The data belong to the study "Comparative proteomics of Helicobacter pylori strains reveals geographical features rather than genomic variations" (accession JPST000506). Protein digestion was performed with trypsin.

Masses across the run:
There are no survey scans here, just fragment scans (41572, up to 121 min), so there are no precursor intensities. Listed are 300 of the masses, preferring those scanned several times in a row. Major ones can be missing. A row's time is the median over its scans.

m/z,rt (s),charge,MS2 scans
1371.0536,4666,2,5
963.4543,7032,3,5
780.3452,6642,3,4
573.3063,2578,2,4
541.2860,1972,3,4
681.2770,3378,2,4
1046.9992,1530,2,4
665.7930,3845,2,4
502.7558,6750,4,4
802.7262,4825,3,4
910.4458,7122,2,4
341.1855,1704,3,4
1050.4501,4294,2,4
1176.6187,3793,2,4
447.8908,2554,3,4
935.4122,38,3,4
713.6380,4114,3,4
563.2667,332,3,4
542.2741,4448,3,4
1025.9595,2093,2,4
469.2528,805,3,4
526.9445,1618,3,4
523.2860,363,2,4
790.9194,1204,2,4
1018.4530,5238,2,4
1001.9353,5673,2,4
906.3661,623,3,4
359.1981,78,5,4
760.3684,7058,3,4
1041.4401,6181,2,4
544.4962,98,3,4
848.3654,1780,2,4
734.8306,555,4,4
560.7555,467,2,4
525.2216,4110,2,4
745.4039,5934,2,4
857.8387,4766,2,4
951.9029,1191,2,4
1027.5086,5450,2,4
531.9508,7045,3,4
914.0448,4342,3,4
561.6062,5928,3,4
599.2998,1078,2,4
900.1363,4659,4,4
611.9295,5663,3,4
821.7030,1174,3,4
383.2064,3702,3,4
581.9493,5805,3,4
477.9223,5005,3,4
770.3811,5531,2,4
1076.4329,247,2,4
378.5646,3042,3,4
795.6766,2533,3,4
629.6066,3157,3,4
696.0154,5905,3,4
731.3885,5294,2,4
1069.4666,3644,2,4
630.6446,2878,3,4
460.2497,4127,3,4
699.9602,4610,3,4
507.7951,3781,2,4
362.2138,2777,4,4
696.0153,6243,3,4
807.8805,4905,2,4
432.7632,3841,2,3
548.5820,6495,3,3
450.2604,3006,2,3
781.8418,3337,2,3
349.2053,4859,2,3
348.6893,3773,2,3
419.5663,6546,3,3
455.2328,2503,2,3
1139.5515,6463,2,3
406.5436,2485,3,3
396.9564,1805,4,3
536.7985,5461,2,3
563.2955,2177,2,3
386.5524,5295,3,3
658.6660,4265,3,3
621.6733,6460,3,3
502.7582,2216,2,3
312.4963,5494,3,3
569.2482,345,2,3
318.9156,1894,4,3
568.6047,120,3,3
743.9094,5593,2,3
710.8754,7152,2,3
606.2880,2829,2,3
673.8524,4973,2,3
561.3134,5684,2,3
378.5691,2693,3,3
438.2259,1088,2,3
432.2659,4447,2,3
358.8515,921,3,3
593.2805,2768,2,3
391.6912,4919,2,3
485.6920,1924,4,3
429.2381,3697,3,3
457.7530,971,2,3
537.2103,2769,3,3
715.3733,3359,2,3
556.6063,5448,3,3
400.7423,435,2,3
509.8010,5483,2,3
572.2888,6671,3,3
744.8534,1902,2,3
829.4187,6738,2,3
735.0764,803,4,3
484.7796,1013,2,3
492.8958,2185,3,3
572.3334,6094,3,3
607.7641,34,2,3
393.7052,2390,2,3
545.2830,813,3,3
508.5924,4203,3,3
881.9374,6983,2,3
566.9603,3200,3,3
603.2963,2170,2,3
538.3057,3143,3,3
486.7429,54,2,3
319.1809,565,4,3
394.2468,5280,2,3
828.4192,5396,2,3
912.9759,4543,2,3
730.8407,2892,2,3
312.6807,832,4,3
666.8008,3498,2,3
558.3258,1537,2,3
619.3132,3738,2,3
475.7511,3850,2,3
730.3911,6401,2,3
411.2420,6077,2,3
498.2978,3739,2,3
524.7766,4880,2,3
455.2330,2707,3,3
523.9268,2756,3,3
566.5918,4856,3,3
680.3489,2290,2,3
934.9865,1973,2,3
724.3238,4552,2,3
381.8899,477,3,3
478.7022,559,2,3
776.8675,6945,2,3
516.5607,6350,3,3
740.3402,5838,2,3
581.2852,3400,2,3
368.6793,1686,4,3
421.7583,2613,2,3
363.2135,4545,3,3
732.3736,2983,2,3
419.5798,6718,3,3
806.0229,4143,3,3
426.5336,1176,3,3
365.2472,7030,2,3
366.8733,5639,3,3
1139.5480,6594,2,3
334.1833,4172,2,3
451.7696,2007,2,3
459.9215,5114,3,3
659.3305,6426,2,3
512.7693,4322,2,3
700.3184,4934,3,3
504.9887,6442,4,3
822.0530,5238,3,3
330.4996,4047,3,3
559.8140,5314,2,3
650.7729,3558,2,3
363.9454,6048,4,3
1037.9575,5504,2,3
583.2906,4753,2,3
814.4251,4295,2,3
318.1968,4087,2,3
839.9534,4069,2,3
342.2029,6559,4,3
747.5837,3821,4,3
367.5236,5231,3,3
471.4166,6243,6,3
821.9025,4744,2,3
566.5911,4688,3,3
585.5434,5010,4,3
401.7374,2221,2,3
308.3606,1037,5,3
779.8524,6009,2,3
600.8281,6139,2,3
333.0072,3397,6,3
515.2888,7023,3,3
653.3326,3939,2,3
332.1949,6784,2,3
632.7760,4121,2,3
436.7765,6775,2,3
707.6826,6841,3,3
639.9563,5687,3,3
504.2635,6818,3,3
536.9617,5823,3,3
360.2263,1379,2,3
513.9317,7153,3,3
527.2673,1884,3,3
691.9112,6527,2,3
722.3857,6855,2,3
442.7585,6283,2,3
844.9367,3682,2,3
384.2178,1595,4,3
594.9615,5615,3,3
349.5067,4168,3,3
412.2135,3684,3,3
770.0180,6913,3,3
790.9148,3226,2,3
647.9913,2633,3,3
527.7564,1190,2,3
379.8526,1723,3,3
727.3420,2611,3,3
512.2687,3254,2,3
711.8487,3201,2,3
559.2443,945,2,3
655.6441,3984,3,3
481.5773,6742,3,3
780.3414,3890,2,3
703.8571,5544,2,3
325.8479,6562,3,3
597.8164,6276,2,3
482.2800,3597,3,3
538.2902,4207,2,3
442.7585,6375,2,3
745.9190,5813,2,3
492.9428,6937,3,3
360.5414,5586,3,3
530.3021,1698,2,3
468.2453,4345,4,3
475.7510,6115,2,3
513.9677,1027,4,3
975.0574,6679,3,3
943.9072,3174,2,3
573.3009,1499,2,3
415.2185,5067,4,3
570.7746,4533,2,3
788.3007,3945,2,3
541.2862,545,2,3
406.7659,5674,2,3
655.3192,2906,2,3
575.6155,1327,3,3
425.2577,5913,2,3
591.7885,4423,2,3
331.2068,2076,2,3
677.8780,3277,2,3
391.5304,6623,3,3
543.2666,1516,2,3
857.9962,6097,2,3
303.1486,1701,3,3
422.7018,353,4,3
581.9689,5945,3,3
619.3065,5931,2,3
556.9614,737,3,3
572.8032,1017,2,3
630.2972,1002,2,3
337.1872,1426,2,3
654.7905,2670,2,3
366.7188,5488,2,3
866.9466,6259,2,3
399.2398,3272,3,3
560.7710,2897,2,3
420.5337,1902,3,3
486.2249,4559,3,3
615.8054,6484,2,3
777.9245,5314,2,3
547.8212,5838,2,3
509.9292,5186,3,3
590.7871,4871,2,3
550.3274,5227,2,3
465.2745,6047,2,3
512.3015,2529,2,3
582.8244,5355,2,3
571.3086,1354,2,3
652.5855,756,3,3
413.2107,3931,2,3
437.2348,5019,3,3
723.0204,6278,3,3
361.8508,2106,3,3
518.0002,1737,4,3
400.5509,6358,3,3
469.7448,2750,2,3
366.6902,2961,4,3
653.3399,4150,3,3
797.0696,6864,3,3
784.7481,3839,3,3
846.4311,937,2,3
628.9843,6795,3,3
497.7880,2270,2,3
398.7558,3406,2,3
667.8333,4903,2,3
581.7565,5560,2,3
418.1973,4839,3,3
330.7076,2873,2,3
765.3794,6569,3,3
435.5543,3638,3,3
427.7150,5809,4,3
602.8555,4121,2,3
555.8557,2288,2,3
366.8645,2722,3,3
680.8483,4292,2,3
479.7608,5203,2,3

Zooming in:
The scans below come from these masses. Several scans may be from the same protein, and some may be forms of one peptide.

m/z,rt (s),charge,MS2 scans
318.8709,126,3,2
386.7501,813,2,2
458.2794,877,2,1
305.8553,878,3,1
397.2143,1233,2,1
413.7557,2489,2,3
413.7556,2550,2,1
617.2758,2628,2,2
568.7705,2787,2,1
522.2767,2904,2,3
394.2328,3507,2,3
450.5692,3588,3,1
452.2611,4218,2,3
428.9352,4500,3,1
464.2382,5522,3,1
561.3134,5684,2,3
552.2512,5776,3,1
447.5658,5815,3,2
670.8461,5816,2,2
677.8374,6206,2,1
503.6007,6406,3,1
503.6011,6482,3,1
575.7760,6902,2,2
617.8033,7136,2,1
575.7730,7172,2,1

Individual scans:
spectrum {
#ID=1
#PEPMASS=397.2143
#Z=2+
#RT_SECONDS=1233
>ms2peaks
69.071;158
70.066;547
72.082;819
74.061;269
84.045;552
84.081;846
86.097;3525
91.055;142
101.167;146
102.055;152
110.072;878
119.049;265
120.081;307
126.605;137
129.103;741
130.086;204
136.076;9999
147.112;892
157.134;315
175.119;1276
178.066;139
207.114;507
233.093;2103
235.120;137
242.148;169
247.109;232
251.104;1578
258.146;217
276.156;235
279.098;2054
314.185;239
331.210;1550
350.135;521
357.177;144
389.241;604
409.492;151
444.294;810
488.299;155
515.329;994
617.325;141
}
Peptide: YDALGVR
Confidence: good, 95%
Fragment matches:
| m/z | ion |
|---|---|
| 175.119 | y1 |
| 331.210 | y3 |
| 444.294 | y4 |
| 515.329 | y5 |
| 279.098 | b2 |
| 350.135 | b3 |
| 314.185 | y3-NH3 |
| 251.104 | a2 |
| 242.148 | internal-ALG |
| 357.177 | internal-DALG |
| 72.082 | immonium V |
| 86.097 | immonium L/I |
| 136.076 | immonium Y |

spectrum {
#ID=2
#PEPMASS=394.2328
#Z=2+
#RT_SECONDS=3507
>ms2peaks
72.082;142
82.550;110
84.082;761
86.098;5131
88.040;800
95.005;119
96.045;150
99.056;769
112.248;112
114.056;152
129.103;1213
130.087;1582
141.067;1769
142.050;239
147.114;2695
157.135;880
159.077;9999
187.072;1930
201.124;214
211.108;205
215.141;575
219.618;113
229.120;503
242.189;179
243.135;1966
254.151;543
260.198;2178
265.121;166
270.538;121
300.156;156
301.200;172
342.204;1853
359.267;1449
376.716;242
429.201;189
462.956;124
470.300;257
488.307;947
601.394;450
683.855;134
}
Peptide: DALEVIK
Confidence: firm, 99%
Fragment matches:
| m/z | ion |
|---|---|
| 147.114 | y1 |
| 260.198 | y2 |
| 359.267 | y3 |
| 488.307 | y4 |
| 601.394 | y5 |
| 301.200 | y5++ |
| 187.072 | b2 |
| 300.156 | b3 |
| 429.201 | b4 |
| 129.103 | y1-H2O |
| 130.087 | y1-NH3 |
| 242.189 | y2-H2O |
| 470.300 | y4-H2O |
| 88.040 | a1 |
| 159.077 | a2 |
| 201.124 | internal-EV-CO |
| 211.108 | internal-EV-H2O |
| 215.141 | internal-LE-CO |
| 229.120 | internal-EV |
| 243.135 | internal-LE |
| 342.204 | internal-LEV |
| 72.082 | immonium V |
| 84.082 | immonium K-NH3 |
| 86.098 | immonium L/I |

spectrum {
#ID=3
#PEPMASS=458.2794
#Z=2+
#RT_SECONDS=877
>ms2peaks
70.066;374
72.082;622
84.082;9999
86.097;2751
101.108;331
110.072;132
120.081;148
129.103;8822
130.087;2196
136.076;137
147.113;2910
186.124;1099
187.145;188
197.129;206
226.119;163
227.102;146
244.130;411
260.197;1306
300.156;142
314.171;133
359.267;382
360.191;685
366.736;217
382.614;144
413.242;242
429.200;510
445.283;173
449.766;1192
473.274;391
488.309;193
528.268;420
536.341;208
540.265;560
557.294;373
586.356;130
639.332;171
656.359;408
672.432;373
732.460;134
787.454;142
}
Compared with scan 2, this peptide measures about 128.09 Da heavier. Shared peaks include scan 2's y1, y2, y3 and y4. Shifted by that mass: that scan's b4 to 557.294 (b5 here).
Peptide: KDALEVIK
Confidence: firm, 99%
Fragment matches:
| m/z | ion |
|---|---|
| 147.113 | y1 |
| 260.197 | y2 |
| 359.267 | y3 |
| 488.309 | y4 |
| 672.432 | y6 |
| 787.454 | y7 |
| 244.130 | b2 |
| 557.294 | b5 |
| 656.359 | b6 |
| 129.103 | y1-H2O |
| 130.087 | y1-NH3 |
| 226.119 | b2-H2O |
| 227.102 | b2-NH3 |
| 540.265 | b5-NH3 |
| 639.332 | b6-NH3 |
| 101.108 | a1 |
| 449.766 | p-NH3++ |
| 300.156 | internal-DAL |
| 314.171 | internal-ALE |
| 413.242 | internal-ALEV |
| 429.200 | internal-DALE |
| 72.082 | immonium V |
| 84.082 | immonium K-NH3 |
| 86.097 | immonium L/I |

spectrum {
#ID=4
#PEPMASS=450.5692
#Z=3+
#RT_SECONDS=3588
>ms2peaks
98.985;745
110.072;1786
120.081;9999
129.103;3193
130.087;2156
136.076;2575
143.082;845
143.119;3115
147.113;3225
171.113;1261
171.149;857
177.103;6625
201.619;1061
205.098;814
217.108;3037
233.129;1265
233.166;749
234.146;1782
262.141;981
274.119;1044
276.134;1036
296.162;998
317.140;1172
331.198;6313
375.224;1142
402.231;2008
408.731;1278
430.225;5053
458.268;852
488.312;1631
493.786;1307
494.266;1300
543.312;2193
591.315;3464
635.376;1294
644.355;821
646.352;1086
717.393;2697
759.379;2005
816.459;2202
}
Peptide: RC(+57.02)ILTDPYPSK
Confidence: firm, 99%
Fragment matches:
| m/z | ion |
|---|---|
| 147.113 | y1 |
| 234.146 | y2 |
| 331.198 | y3 |
| 494.266 | y4 |
| 591.315 | y5 |
| 296.162 | y5++ |
| 317.140 | b2 |
| 430.225 | b3 |
| 543.312 | b4 |
| 644.355 | b5 |
| 759.379 | b6 |
| 129.103 | y1-H2O |
| 130.087 | y1-NH3 |
| 402.231 | a3 |
| 136.076 | immonium Y |

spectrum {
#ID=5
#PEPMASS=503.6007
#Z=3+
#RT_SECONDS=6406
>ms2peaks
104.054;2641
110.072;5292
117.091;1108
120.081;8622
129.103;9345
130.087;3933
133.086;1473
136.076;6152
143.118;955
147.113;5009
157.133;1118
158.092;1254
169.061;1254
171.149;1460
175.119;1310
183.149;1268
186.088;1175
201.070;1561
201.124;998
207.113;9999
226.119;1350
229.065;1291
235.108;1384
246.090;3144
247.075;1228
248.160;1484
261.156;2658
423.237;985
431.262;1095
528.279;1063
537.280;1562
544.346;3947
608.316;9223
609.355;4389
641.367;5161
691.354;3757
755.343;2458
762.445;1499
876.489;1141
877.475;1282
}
Peptide: ANKVDIIM(+15.99)ANFTR
Confidence: firm, 99%
Fragment matches:
| m/z | ion |
|---|---|
| 175.119 | y1 |
| 423.237 | y3 |
| 537.280 | y4 |
| 608.316 | y5 |
| 186.088 | b2 |
| 528.279 | b5 |
| 641.367 | b6 |
| 691.354 | y6-CH4SO |
| 169.061 | b2-NH3 |
| 158.092 | a2 |
| 104.054 | immonium M |
| 120.081 | immonium F |

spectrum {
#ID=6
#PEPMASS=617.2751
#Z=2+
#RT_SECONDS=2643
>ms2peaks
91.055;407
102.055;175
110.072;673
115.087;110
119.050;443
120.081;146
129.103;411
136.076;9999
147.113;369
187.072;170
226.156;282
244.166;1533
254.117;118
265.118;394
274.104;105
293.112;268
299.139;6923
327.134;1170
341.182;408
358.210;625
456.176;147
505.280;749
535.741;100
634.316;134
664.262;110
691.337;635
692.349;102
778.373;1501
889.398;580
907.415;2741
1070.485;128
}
Peptide: YYESGEFNPK
Confidence: firm, 99%
Fragment matches:
| m/z | ion |
|---|---|
| 147.113 | y1 |
| 244.166 | y2 |
| 358.210 | y3 |
| 505.280 | y4 |
| 634.316 | y5 |
| 691.337 | y6 |
| 778.373 | y7 |
| 907.415 | y8 |
| 1070.485 | y9 |
| 535.741 | y9++ |
| 327.134 | b2 |
| 456.176 | b3 |
| 129.103 | y1-H2O |
| 226.156 | y2-H2O |
| 341.182 | y3-NH3 |
| 889.398 | y8-H2O |
| 299.139 | a2 |
| 187.072 | internal-GE |
| 265.118 | internal-YE-CO |
| 274.104 | internal-ESG |
| 293.112 | internal-YE |
| 102.055 | immonium E |
| 120.081 | immonium F |
| 136.076 | immonium Y |

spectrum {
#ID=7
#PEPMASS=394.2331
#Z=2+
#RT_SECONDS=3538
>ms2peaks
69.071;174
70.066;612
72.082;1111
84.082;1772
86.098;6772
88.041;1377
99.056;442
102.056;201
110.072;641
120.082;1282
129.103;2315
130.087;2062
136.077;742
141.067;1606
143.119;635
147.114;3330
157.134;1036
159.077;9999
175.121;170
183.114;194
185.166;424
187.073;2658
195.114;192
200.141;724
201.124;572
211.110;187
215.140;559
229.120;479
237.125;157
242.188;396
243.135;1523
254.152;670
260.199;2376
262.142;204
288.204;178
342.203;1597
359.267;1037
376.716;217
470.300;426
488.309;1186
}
The same precursor as scan 2. Shared peaks include scan 2's b2, y1, y2, y3 and y4.
Peptide: DALEVIK
Confidence: firm, 98%
Fragment matches:
| m/z | ion |
|---|---|
| 147.114 | y1 |
| 260.199 | y2 |
| 359.267 | y3 |
| 488.309 | y4 |
| 187.073 | b2 |
| 129.103 | y1-H2O |
| 130.087 | y1-NH3 |
| 242.188 | y2-H2O |
| 470.300 | y4-H2O |
| 88.041 | a1 |
| 159.077 | a2 |
| 201.124 | internal-EV-CO |
| 211.110 | internal-EV-H2O |
| 215.140 | internal-LE-CO |
| 229.120 | internal-EV |
| 243.135 | internal-LE |
| 342.203 | internal-LEV |
| 72.082 | immonium V |
| 84.082 | immonium K-NH3 |
| 86.098 | immonium L/I |
| 102.056 | immonium E |

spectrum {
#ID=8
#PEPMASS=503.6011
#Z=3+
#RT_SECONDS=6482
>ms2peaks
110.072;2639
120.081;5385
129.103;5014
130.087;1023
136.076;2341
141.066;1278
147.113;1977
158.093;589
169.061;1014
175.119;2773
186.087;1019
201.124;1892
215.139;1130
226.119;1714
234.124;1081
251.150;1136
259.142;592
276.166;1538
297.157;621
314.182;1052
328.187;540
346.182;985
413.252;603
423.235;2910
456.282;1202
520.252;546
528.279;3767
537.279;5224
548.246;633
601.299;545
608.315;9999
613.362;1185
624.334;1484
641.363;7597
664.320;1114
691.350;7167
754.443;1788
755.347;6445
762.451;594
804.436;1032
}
Same precursor as scan 5. The peaks in common include that scan's b2, b5, b6, y1, y3, y4 and y5.
Peptide: ANKVDIIM(+15.99)ANFTR
Confidence: firm, 99%
Fragment matches:
| m/z | ion |
|---|---|
| 175.119 | y1 |
| 276.166 | y2 |
| 423.235 | y3 |
| 537.279 | y4 |
| 608.315 | y5 |
| 755.347 | y6 |
| 186.087 | b2 |
| 314.182 | b3 |
| 413.252 | b4 |
| 528.279 | b5 |
| 641.363 | b6 |
| 754.443 | b7 |
| 259.142 | y2-NH3 |
| 520.252 | y4-NH3 |
| 691.350 | y6-CH4SO |
| 804.436 | y7-CH4SO |
| 169.061 | b2-NH3 |
| 297.157 | b3-NH3 |
| 624.334 | b6-NH3 |
| 158.093 | a2 |
| 328.187 | internal-VDI |
| 456.282 | internal-KVDI |
| 120.081 | immonium F |

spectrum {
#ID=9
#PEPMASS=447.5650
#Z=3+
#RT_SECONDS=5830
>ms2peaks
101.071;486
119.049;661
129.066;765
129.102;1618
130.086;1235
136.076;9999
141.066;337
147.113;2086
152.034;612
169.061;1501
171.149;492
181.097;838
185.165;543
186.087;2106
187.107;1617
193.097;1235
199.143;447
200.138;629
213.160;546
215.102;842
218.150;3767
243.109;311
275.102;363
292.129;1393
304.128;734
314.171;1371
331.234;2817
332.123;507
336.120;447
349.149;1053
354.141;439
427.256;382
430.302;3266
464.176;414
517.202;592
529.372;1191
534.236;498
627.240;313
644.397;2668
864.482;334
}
Peptide: GQYQGYDVVIAK
Confidence: firm, 99%
Fragment matches:
| m/z | ion |
|---|---|
| 147.113 | y1 |
| 218.150 | y2 |
| 331.234 | y3 |
| 430.302 | y4 |
| 529.372 | y5 |
| 644.397 | y6 |
| 864.482 | y8 |
| 186.087 | b2 |
| 349.149 | b3 |
| 129.102 | y1-H2O |
| 130.086 | y1-NH3 |
| 200.138 | y2-H2O |
| 169.061 | b2-NH3 |
| 332.123 | b3-NH3 |
| 517.202 | b5-NH3 |
| 171.149 | internal-VV-CO |
| 185.165 | internal-VI-CO |
| 187.107 | internal-DV-CO |
| 199.143 | internal-VV |
| 213.160 | internal-VI |
| 215.102 | internal-DV |
| 292.129 | internal-QY |
| 314.171 | internal-DVV |
| 336.120 | internal-GYD |
| 427.256 | internal-DVVI |
| 464.176 | internal-QGYD |
| 101.071 | immonium Q |
| 136.076 | immonium Y |

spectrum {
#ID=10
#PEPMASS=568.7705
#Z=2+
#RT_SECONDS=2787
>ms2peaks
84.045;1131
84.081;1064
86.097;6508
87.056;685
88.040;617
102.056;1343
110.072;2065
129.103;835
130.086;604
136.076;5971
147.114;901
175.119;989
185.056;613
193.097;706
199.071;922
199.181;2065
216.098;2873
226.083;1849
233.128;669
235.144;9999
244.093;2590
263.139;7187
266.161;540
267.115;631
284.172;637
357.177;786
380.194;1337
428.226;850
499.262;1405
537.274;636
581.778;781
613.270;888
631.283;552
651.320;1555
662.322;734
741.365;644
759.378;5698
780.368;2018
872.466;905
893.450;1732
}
Peptide: NELENSFQR
Confidence: firm, 99%
Fragment matches:
| m/z | ion |
|---|---|
| 175.119 | y1 |
| 537.274 | y4 |
| 651.320 | y5 |
| 780.368 | y6 |
| 893.450 | y7 |
| 244.093 | b2 |
| 357.177 | b3 |
| 226.083 | b2-H2O |
| 87.056 | a1 |
| 216.098 | a2 |
| 84.045 | immonium E-H2O |
| 86.097 | immonium L/I |
| 102.056 | immonium E |
Likely interfering peptide: VYLPYASGHK [z=2] - y1 147.114, b2 263.139, y2 284.172, y4 428.226, y5 499.262, y6 662.322, y7 759.378, y8 872.466

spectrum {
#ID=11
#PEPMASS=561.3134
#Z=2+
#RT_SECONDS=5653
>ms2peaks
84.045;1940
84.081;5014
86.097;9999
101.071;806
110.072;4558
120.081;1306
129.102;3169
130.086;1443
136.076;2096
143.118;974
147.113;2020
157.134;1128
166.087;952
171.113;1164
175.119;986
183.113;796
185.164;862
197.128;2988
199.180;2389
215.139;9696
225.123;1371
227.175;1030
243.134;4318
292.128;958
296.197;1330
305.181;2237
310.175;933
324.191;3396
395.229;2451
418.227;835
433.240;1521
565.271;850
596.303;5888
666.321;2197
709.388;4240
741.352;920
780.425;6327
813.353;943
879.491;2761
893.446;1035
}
Peptide: ELVALYQSAK
Confidence: firm, 99%
Fragment matches:
| m/z | ion |
|---|---|
| 147.113 | y1 |
| 305.181 | y3 |
| 433.240 | y4 |
| 596.303 | y5 |
| 709.388 | y6 |
| 780.425 | y7 |
| 879.491 | y8 |
| 243.134 | b2 |
| 129.102 | y1-H2O |
| 130.086 | y1-NH3 |
| 225.123 | b2-H2O |
| 324.191 | b3-H2O |
| 395.229 | b4-H2O |
| 215.139 | a2 |
| 143.118 | internal-VA-CO |
| 171.113 | internal-VA |
| 292.128 | internal-YQ |
| 84.045 | immonium E-H2O |
| 84.081 | immonium K-NH3 |
| 86.097 | immonium L/I |
| 101.071 | immonium Q |
| 136.076 | immonium Y |

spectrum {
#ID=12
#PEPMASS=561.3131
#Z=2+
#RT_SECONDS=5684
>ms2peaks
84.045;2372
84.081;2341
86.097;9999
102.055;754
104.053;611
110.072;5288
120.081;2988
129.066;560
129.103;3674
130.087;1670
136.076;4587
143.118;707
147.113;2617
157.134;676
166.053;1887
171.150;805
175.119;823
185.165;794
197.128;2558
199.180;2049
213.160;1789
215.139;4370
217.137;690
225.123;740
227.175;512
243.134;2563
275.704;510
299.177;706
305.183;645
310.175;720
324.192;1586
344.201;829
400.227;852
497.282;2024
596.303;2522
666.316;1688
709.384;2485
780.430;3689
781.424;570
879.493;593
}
The same precursor as scan 11. Shared peaks include that scan's b2, y1, y3, y5, y6, y7 and y8.
Peptide: ELVALYQSAK
Confidence: firm, 99%
Fragment matches:
| m/z | ion |
|---|---|
| 147.113 | y1 |
| 305.183 | y3 |
| 596.303 | y5 |
| 709.384 | y6 |
| 780.430 | y7 |
| 879.493 | y8 |
| 243.134 | b2 |
| 129.103 | y1-H2O |
| 130.087 | y1-NH3 |
| 225.123 | b2-H2O |
| 324.192 | b3-H2O |
| 102.055 | a1 |
| 215.139 | a2 |
| 185.165 | internal-LV-CO |
| 213.160 | internal-LV |
| 84.045 | immonium E-H2O |
| 84.081 | immonium K-NH3 |
| 86.097 | immonium L/I |
| 136.076 | immonium Y |

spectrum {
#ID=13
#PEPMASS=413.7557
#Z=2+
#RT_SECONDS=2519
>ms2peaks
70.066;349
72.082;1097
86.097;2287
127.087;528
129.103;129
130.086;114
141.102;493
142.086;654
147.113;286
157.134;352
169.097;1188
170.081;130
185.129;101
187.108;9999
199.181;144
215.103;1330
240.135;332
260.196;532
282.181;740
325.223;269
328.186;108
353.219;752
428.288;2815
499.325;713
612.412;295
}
Peptide: DVIAPAIK
Confidence: firm, 99%
Fragment matches:
| m/z | ion |
|---|---|
| 147.113 | y1 |
| 260.196 | y2 |
| 428.288 | y4 |
| 499.325 | y5 |
| 612.412 | y6 |
| 215.103 | b2 |
| 328.186 | b3 |
| 129.103 | y1-H2O |
| 130.086 | y1-NH3 |
| 187.108 | a2 |
| 141.102 | internal-AP-CO |
| 157.134 | internal-IA-CO |
| 169.097 | internal-AP |
| 185.129 | internal-IA |
| 240.135 | internal-APA |
| 282.181 | internal-IAP |
| 353.219 | internal-IAPA |
| 70.066 | immonium P |
| 72.082 | immonium V |
| 86.097 | immonium L/I |

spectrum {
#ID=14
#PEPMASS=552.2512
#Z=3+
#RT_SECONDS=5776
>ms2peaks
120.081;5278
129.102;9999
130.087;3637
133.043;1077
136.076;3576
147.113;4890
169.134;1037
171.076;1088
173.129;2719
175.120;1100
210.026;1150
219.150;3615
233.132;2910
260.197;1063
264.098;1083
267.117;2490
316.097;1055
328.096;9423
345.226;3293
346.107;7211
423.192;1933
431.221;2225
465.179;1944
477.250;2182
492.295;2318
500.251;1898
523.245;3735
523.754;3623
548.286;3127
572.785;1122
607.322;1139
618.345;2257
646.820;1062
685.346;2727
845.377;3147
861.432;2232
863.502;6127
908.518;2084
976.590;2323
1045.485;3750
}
Peptide: ESM(+15.99)FVSLC(+57.02)HAC(+57.02)GIK
Confidence: firm, 99%
Fragment matches:
| m/z | ion |
|---|---|
| 147.113 | y1 |
| 260.197 | y2 |
| 477.250 | y4 |
| 548.286 | y5 |
| 685.346 | y6 |
| 845.377 | y7 |
| 423.192 | y7++ |
| 1045.485 | y9 |
| 523.245 | y9++ |
| 572.785 | y10++ |
| 129.102 | y1-H2O |
| 130.087 | y1-NH3 |
| 346.107 | b3-H2O |
| 120.081 | immonium F |
| 133.043 | immonium C(cam) |

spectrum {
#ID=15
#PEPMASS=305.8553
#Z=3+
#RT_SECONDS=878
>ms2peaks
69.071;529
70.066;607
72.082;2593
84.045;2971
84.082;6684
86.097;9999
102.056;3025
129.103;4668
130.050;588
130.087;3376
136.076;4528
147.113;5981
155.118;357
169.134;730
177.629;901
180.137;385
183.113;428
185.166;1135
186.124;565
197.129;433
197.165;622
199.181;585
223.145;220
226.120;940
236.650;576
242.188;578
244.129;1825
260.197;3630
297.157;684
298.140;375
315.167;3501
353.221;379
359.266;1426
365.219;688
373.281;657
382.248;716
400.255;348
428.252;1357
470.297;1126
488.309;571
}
The same neutral mass as scan 3, at another charge and at about the same time. The peaks in common include scan 3's b2, y1, y2, y3 and y4.
Peptide: KDALEVIK
Confidence: firm, 99%
Fragment matches:
| m/z | ion |
|---|---|
| 147.113 | y1 |
| 260.197 | y2 |
| 359.266 | y3 |
| 180.137 | y3++ |
| 488.309 | y4 |
| 244.129 | b2 |
| 315.167 | b3 |
| 428.252 | b4 |
| 129.103 | y1-H2O |
| 130.087 | y1-NH3 |
| 242.188 | y2-H2O |
| 470.297 | y4-H2O |
| 226.120 | b2-H2O |
| 297.157 | b3-H2O |
| 298.140 | b3-NH3 |
| 400.255 | a4 |
| 72.082 | immonium V |
| 84.045 | immonium E-H2O |
| 84.082 | immonium K-NH3 |
| 86.097 | immonium L/I |
| 102.056 | immonium E |

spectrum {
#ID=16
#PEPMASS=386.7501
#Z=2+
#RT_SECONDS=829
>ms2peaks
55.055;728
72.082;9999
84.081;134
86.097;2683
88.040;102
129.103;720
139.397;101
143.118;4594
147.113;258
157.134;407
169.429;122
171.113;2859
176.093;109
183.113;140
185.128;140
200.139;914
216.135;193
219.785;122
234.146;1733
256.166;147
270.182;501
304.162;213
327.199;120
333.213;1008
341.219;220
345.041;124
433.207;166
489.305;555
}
Peptide: VALGVVSK
Confidence: firm, 99%
Fragment matches:
| m/z | ion |
|---|---|
| 147.113 | y1 |
| 234.146 | y2 |
| 333.213 | y3 |
| 489.305 | y5 |
| 171.113 | b2 |
| 341.219 | b4 |
| 129.103 | y1-H2O |
| 216.135 | y2-H2O |
| 143.118 | a2 |
| 157.134 | internal-AL-CO |
| 185.128 | internal-AL |
| 256.166 | internal-GVV |
| 270.182 | internal-LGV |
| 72.082 | immonium V |
| 84.081 | immonium K-NH3 |
| 86.097 | immonium L/I |

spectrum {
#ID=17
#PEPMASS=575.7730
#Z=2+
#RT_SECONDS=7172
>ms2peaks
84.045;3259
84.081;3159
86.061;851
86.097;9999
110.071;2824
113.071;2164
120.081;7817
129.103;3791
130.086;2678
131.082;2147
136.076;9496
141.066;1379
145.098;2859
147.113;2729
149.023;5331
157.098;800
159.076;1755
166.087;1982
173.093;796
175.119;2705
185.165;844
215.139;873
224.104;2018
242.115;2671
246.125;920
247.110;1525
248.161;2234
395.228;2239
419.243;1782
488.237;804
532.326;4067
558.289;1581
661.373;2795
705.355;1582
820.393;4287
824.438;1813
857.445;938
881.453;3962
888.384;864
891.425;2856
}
Peptide: GTTADFYFTK
Confidence: firm, 99%
Fragment matches:
| m/z | ion |
|---|---|
| 147.113 | y1 |
| 248.161 | y2 |
| 395.228 | y3 |
| 558.289 | y4 |
| 705.355 | y5 |
| 820.393 | y6 |
| 891.425 | y7 |
| 159.076 | b2 |
| 129.103 | y1-H2O |
| 130.086 | y1-NH3 |
| 141.066 | b2-H2O |
| 242.115 | b3-H2O |
| 131.082 | a2 |
| 145.098 | internal-TA-CO |
| 173.093 | internal-TA |
| 84.081 | immonium K-NH3 |
| 120.081 | immonium F |
| 136.076 | immonium Y |

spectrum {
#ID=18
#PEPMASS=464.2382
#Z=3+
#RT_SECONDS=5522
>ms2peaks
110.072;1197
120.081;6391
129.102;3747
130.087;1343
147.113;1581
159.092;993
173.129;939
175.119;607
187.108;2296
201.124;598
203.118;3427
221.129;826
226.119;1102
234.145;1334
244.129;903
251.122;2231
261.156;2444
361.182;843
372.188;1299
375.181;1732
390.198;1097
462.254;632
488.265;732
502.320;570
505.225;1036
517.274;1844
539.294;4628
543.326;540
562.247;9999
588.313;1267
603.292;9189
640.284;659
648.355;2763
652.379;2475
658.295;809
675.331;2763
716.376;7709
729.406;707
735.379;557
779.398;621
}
Peptide: RM(+15.99)ALDLLGDENK
Confidence: firm, 99%
Fragment matches:
| m/z | ion |
|---|---|
| 147.113 | y1 |
| 261.156 | y2 |
| 390.198 | y3 |
| 505.225 | y4 |
| 562.247 | y5 |
| 675.331 | y6 |
| 375.181 | b3 |
| 488.265 | b4 |
| 603.292 | b5 |
| 716.376 | b6 |
| 129.102 | y1-H2O |
| 130.087 | y1-NH3 |
| 244.129 | y2-NH3 |
| 372.188 | y3-H2O |
| 539.294 | b5-CH4SO |
| 652.379 | b6-CH4SO |

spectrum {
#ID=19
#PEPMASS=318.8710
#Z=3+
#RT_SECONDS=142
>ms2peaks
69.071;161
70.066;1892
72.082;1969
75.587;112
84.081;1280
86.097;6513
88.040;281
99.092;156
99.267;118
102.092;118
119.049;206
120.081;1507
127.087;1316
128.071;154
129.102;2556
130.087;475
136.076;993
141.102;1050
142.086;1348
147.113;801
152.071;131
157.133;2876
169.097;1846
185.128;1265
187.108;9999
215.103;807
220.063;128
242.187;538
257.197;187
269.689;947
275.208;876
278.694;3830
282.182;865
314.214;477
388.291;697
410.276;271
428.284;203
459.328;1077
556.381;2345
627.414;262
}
Against scan 13, this peptide measures about 128.09 Da heavier. Shared peaks include that scan's b2 and y1. Shifted by that mass: that scan's y2 to 388.291 (y3 here), y4 to 556.381 (y5 here), y5 to 627.414 (y6 here).
Peptide: DVIAPAIKK
Confidence: firm, 99%
Fragment matches:
| m/z | ion |
|---|---|
| 147.113 | y1 |
| 275.208 | y2 |
| 388.291 | y3 |
| 459.328 | y4 |
| 556.381 | y5 |
| 278.694 | y5++ |
| 627.414 | y6 |
| 314.214 | y6++ |
| 215.103 | b2 |
| 129.102 | y1-H2O |
| 130.087 | y1-NH3 |
| 257.197 | y2-H2O |
| 88.040 | a1 |
| 187.108 | a2 |
| 141.102 | internal-AP-CO |
| 157.133 | internal-IA-CO |
| 169.097 | internal-AP |
| 185.128 | internal-IA |
| 242.187 | internal-IK |
| 282.182 | internal-IAP |
| 410.276 | internal-PAIK |
| 70.066 | immonium P |
| 72.082 | immonium V |
| 84.081 | immonium K-NH3 |
| 86.097 | immonium L/I |

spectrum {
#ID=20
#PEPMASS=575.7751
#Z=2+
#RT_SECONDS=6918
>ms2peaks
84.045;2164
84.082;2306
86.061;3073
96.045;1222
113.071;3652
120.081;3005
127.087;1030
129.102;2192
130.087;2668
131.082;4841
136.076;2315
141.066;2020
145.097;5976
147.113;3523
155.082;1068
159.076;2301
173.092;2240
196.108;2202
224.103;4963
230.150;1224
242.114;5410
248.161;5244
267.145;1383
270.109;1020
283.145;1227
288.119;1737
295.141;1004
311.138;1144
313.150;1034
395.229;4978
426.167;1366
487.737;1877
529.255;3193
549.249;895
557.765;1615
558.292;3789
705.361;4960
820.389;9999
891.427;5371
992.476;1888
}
Same precursor as scan 17, but 4 min earlier. The peaks in common include scan 17's b2, y1, y2, y3, y4, y5, y6 and y7.
Peptide: GTTADFYFTK
Confidence: firm, 99%
Fragment matches:
| m/z | ion |
|---|---|
| 147.113 | y1 |
| 248.161 | y2 |
| 395.229 | y3 |
| 558.292 | y4 |
| 705.361 | y5 |
| 820.389 | y6 |
| 891.427 | y7 |
| 992.476 | y8 |
| 159.076 | b2 |
| 129.102 | y1-H2O |
| 130.087 | y1-NH3 |
| 230.150 | y2-H2O |
| 487.737 | y8-H2O++ |
| 141.066 | b2-H2O |
| 242.114 | b3-H2O |
| 313.150 | b4-H2O |
| 131.082 | a2 |
| 145.097 | internal-TA-CO |
| 155.082 | internal-TA-H2O |
| 173.092 | internal-TA |
| 270.109 | internal-TAD-H2O |
| 283.145 | internal-FY-CO |
| 288.119 | internal-TAD |
| 311.138 | internal-FY |
| 426.167 | internal-DFY |
| 84.082 | immonium K-NH3 |
| 120.081 | immonium F |
| 136.076 | immonium Y |

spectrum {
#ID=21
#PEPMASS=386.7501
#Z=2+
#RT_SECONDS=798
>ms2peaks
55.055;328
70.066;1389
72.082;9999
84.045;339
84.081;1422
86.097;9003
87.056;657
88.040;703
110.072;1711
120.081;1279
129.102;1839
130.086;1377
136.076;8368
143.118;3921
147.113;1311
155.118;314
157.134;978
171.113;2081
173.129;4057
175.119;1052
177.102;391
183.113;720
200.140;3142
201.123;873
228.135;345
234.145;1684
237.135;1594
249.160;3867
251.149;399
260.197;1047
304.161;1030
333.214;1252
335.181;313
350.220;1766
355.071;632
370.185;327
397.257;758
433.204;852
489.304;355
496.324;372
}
The same precursor as scan 16. Shared peaks include scan 16's b2, y1, y2, y3 and y5.
Peptide: VALGVVSK
Confidence: firm, 98%
Fragment matches:
| m/z | ion |
|---|---|
| 147.113 | y1 |
| 234.145 | y2 |
| 333.214 | y3 |
| 489.304 | y5 |
| 171.113 | b2 |
| 129.102 | y1-H2O |
| 130.086 | y1-NH3 |
| 143.118 | a2 |
| 72.082 | immonium V |
| 84.081 | immonium K-NH3 |
| 86.097 | immonium L/I |

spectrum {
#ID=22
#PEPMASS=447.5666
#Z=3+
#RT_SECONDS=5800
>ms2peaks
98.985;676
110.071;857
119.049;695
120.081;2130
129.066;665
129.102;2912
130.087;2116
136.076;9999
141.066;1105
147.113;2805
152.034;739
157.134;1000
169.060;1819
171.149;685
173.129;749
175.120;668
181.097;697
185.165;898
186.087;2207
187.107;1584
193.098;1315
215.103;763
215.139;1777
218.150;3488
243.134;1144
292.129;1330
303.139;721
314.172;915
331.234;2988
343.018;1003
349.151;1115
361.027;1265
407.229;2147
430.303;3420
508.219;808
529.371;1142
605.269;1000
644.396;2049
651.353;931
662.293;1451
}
Same precursor as scan 9. Shared peaks include scan 9's b2, b3, y1, y2, y3, y4, y5 and y6.
Peptide: GQYQGYDVVIAK
Confidence: firm, 99%
Fragment matches:
| m/z | ion |
|---|---|
| 147.113 | y1 |
| 218.150 | y2 |
| 331.234 | y3 |
| 430.303 | y4 |
| 529.371 | y5 |
| 644.396 | y6 |
| 186.087 | b2 |
| 349.151 | b3 |
| 129.102 | y1-H2O |
| 130.087 | y1-NH3 |
| 169.060 | b2-NH3 |
| 187.107 | internal-DV-CO |
| 215.103 | internal-DV |
| 292.129 | internal-QY |
| 314.172 | internal-DVV |
| 136.076 | immonium Y |

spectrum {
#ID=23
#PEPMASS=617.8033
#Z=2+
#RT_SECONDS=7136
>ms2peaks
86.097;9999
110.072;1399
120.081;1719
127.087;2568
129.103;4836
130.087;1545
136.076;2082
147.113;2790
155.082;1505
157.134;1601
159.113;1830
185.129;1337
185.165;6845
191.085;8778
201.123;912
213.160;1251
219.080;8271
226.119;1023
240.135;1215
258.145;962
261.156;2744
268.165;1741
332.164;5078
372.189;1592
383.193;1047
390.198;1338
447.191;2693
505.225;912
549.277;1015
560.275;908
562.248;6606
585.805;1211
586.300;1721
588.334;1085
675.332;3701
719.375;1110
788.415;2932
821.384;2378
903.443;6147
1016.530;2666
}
Relative to scan 18, the neutral mass is about 156.10 Da lighter. Recurring here: scan 18's y1, y2, y3, y4, y5 and y6. Shifted by that mass: scan 18's b3 to 219.080 (b2 here), b4 to 332.164 (b3 here), b5 to 447.191 (b4 here), b6 to 560.275 (b5 here).
Peptide: M(+15.99)ALDLLGDENK
Confidence: firm, 99%
Fragment matches:
| m/z | ion |
|---|---|
| 147.113 | y1 |
| 261.156 | y2 |
| 390.198 | y3 |
| 505.225 | y4 |
| 562.248 | y5 |
| 675.332 | y6 |
| 788.415 | y7 |
| 903.443 | y8 |
| 1016.530 | y9 |
| 219.080 | b2 |
| 332.164 | b3 |
| 447.191 | b4 |
| 560.275 | b5 |
| 129.103 | y1-H2O |
| 130.087 | y1-NH3 |
| 372.189 | y3-H2O |
| 155.082 | b2-CH4SO |
| 268.165 | b3-CH4SO |
| 383.193 | b4-CH4SO |
| 191.085 | a2 |
| 585.805 | p-CH4SO++ |
| 157.134 | internal-AL-CO |
| 185.129 | internal-AL |
| 86.097 | immonium L/I |

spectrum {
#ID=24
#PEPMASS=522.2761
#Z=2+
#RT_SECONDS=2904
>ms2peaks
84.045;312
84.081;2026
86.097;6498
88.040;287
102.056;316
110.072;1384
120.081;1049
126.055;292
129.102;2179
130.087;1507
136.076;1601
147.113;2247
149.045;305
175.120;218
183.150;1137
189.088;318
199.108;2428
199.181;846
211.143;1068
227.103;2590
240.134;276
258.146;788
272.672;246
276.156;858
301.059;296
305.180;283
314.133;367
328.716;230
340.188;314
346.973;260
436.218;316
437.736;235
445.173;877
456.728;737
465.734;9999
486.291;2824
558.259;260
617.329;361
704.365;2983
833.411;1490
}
Peptide: IPESMPIEK
Confidence: firm, 99%
Fragment matches:
| m/z | ion |
|---|---|
| 147.113 | y1 |
| 276.156 | y2 |
| 486.291 | y4 |
| 617.329 | y5 |
| 704.365 | y6 |
| 833.411 | y7 |
| 465.734 | y8++ |
| 211.143 | b2 |
| 340.188 | b3 |
| 558.259 | b5 |
| 129.102 | y1-H2O |
| 130.087 | y1-NH3 |
| 258.146 | y2-H2O |
| 456.728 | y8-H2O++ |
| 183.150 | a2 |
| 199.108 | internal-PE-CO |
| 227.103 | internal-PE |
| 314.133 | internal-PES |
| 445.173 | internal-PESM |
| 84.045 | immonium E-H2O |
| 84.081 | immonium K-NH3 |
| 86.097 | immonium L/I |
| 102.056 | immonium E |

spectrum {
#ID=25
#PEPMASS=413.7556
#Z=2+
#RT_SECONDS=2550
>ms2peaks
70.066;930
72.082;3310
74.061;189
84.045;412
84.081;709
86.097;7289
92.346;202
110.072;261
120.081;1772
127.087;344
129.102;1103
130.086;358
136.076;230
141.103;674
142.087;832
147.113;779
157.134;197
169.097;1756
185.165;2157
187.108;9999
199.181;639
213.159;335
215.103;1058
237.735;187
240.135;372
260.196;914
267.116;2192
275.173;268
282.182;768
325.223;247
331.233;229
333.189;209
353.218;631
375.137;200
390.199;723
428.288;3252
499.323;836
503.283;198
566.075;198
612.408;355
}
The same precursor as scan 13. The peaks in common include scan 13's b2, y1, y2, y4, y5 and y6.
Peptide: DVIAPAIK
Confidence: firm, 99%
Fragment matches:
| m/z | ion |
|---|---|
| 147.113 | y1 |
| 260.196 | y2 |
| 331.233 | y3 |
| 428.288 | y4 |
| 499.323 | y5 |
| 612.408 | y6 |
| 215.103 | b2 |
| 129.102 | y1-H2O |
| 130.086 | y1-NH3 |
| 187.108 | a2 |
| 141.103 | internal-AP-CO |
| 169.097 | internal-AP |
| 185.165 | internal-VI-CO |
| 213.159 | internal-VI |
| 240.135 | internal-APA |
| 282.182 | internal-IAP |
| 353.218 | internal-IAPA |
| 70.066 | immonium P |
| 72.082 | immonium V |
| 84.081 | immonium K-NH3 |
| 86.097 | immonium L/I |

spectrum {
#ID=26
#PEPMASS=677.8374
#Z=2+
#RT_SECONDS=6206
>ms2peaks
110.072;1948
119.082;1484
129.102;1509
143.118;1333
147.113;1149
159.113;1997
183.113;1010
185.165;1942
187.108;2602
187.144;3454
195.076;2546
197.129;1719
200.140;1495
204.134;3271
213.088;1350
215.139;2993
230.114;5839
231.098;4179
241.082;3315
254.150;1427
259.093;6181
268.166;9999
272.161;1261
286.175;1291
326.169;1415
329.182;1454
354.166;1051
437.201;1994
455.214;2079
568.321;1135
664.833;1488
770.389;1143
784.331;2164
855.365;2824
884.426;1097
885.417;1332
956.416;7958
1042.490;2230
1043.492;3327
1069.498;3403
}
Peptide: VSVITAC(+57.02)FNSEK
Confidence: firm, 99%
Fragment matches:
| m/z | ion |
|---|---|
| 147.113 | y1 |
| 784.331 | y6 |
| 855.365 | y7 |
| 956.416 | y8 |
| 1069.498 | y9 |
| 187.108 | b2 |
| 286.175 | b3 |
| 129.102 | y1-H2O |
| 268.166 | b3-H2O |
| 159.113 | a2 |

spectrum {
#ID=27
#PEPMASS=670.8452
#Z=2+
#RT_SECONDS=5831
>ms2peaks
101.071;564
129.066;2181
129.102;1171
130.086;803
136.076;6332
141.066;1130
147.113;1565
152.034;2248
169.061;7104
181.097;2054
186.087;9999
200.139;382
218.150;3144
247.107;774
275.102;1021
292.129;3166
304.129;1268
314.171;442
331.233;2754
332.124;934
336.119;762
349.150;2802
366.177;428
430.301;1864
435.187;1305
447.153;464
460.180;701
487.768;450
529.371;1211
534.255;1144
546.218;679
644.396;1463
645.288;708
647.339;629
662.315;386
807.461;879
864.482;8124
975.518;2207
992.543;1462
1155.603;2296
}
The same neutral mass as scan 22, in a different charge state. The peaks in common include scan 22's b2, b3, y1, y2, y3, y4, y5 and y6.
Peptide: GQYQGYDVVIAK
Confidence: firm, 99%
Fragment matches:
| m/z | ion |
|---|---|
| 147.113 | y1 |
| 218.150 | y2 |
| 331.233 | y3 |
| 430.301 | y4 |
| 529.371 | y5 |
| 644.396 | y6 |
| 807.461 | y7 |
| 864.482 | y8 |
| 992.543 | y9 |
| 1155.603 | y10 |
| 186.087 | b2 |
| 349.150 | b3 |
| 129.102 | y1-H2O |
| 130.086 | y1-NH3 |
| 200.139 | y2-H2O |
| 975.518 | y9-NH3 |
| 487.768 | y9-H2O++ |
| 169.061 | b2-NH3 |
| 332.124 | b3-NH3 |
| 460.180 | b4-NH3 |
| 292.129 | internal-QY |
| 314.171 | internal-DVV |
| 336.119 | internal-GYD |
| 435.187 | internal-GYDV |
| 101.071 | immonium Q |
| 136.076 | immonium Y |

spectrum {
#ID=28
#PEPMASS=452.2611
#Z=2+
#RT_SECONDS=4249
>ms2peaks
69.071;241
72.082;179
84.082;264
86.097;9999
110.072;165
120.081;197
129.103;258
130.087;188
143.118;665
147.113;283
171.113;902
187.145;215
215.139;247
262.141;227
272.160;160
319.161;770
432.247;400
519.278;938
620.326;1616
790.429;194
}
Peptide: LGITSLGDK
Confidence: firm, 99%
Fragment matches:
| m/z | ion |
|---|---|
| 147.113 | y1 |
| 262.141 | y2 |
| 319.161 | y3 |
| 432.247 | y4 |
| 519.278 | y5 |
| 620.326 | y6 |
| 790.429 | y8 |
| 171.113 | b2 |
| 129.103 | y1-H2O |
| 130.087 | y1-NH3 |
| 143.118 | a2 |
| 187.145 | internal-IT-CO |
| 215.139 | internal-IT |
| 272.160 | internal-GIT |
| 84.082 | immonium K-NH3 |
| 86.097 | immonium L/I |

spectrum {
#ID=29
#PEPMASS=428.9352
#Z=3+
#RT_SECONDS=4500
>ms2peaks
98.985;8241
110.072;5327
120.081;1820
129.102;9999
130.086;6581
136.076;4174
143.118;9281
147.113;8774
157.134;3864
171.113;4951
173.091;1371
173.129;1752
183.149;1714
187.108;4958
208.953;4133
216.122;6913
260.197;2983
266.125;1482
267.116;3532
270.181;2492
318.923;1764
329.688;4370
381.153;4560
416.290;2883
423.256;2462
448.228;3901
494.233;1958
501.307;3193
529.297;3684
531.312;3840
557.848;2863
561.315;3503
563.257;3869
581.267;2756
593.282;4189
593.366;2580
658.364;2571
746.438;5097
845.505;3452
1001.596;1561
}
Relative to scan 16, the neutral mass is about 512.30 Da heavier. The peaks in common include scan 16's b2 and y1. Shifted by that mass: that scan's y2 to 746.438 (y7 here), y3 to 845.505 (y8 here), y5 to 1001.596 (y10 here).
Peptide: VALGVVSKDGVIK
Confidence: firm, 99%
Fragment matches:
| m/z | ion |
|---|---|
| 147.113 | y1 |
| 260.197 | y2 |
| 416.290 | y4 |
| 531.312 | y5 |
| 746.438 | y7 |
| 845.505 | y8 |
| 423.256 | y8++ |
| 1001.596 | y10 |
| 501.307 | y10++ |
| 557.848 | y11++ |
| 593.366 | y12++ |
| 171.113 | b2 |
| 129.102 | y1-H2O |
| 130.086 | y1-NH3 |
| 143.118 | a2 |
| 270.181 | internal-LGV |

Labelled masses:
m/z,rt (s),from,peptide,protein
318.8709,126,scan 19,DVIAPAIKK,Transporter substrate-binding domain-containing protein (A0AAE7DUN6)
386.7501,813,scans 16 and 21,VALGVVSK,Transporter substrate-binding domain-containing protein (A0AAE7DUN6)
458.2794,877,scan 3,KDALEVIK,Transporter substrate-binding domain-containing protein (A0AAE7DUN6)
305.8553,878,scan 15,KDALEVIK,Transporter substrate-binding domain-containing protein (A0AAE7DUN6)
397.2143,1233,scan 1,YDALGVR,ATP-dependent metallopeptidase FtsH/Yme1/Tma family protein (A0A7K1NZ14)
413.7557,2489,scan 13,DVIAPAIK,Transporter substrate-binding domain-containing protein (A0AAE7DUN6)
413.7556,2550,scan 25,DVIAPAIK,Transporter substrate-binding domain-containing protein (A0AAE7DUN6)
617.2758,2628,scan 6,YYESGEFNPK,Glycosyltransferase (A0A7K1NYY3)
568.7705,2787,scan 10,NELENSFQR,ATP-dependent metallopeptidase FtsH/Yme1/Tma family protein (A0A7K1NZ14)
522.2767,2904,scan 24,IPESMPIEK,ATP-dependent metallopeptidase FtsH/Yme1/Tma family protein (A0A7K1NZ14)
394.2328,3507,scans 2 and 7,DALEVIK,Transporter substrate-binding domain-containing protein (A0AAE7DUN6)
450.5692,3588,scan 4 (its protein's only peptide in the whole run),RC(+57.02)ILTDPYPSK,General glycosylation pathway protein (A0A2A6WVD3) (rests on one peptide)
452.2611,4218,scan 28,LGITSLGDK,Transporter substrate-binding domain-containing protein (A0AAE7DUN6)
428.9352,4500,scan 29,VALGVVSKDGVIK,Transporter substrate-binding domain-containing protein (A0AAE7DUN6)
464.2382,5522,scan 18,RM(+15.99)ALDLLGDENK,Transporter substrate-binding domain-containing protein (A0AAE7DUN6)
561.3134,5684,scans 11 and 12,ELVALYQSAK,ATP-dependent metallopeptidase FtsH/Yme1/Tma family protein (A0A7K1NZ14)
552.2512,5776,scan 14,ESM(+15.99)FVSLC(+57.02)HAC(+57.02)GIK,kapA
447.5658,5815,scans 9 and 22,GQYQGYDVVIAK,a variant or close relative of Transporter substrate-binding domain-containing protein (A0AAE7DUN6)
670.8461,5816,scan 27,GQYQGYDVVIAK,a variant or close relative of Transporter substrate-binding domain-containing protein (A0AAE7DUN6)
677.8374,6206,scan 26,VSVITAC(+57.02)FNSEK,Glycosyltransferase (A0A7K1NYY3)
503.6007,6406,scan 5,ANKVDIIM(+15.99)ANFTR,Transporter substrate-binding domain-containing protein (A0AAE7DUN6)
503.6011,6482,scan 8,ANKVDIIM(+15.99)ANFTR,Transporter substrate-binding domain-containing protein (A0AAE7DUN6)
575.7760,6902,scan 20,GTTADFYFTK,Transporter substrate-binding domain-containing protein (A0AAE7DUN6)
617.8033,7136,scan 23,M(+15.99)ALDLLGDENK,Transporter substrate-binding domain-containing protein (A0AAE7DUN6)
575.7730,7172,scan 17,GTTADFYFTK,Transporter substrate-binding domain-containing protein (A0AAE7DUN6)

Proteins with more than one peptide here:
- Scans 1, 10, 11, 12 and 24: 4 peptides of ATP-dependent metallopeptidase FtsH/Yme1/Tma family protein (F7218_00915, A0A7K1NZ14). These scans cover residues 92-100, 145-160 and 413-422 of its 550 residues.
- Scans 2, 3, 5, 7, 8, 9, 13, 15, 16, 17, 18, 19, 20, 21, 22, 23, 25, 27, 28 and 29: 12 peptides of Transporter substrate-binding domain-containing protein (HK440_06490, A0AAE7DUN6) or of its close relatives.
- Scans 6 and 26: 2 peptides of Glycosyltransferase (F7218_01850, A0A7K1NYY3). These scans cover residues 4-15 and 131-140 of its 260 residues.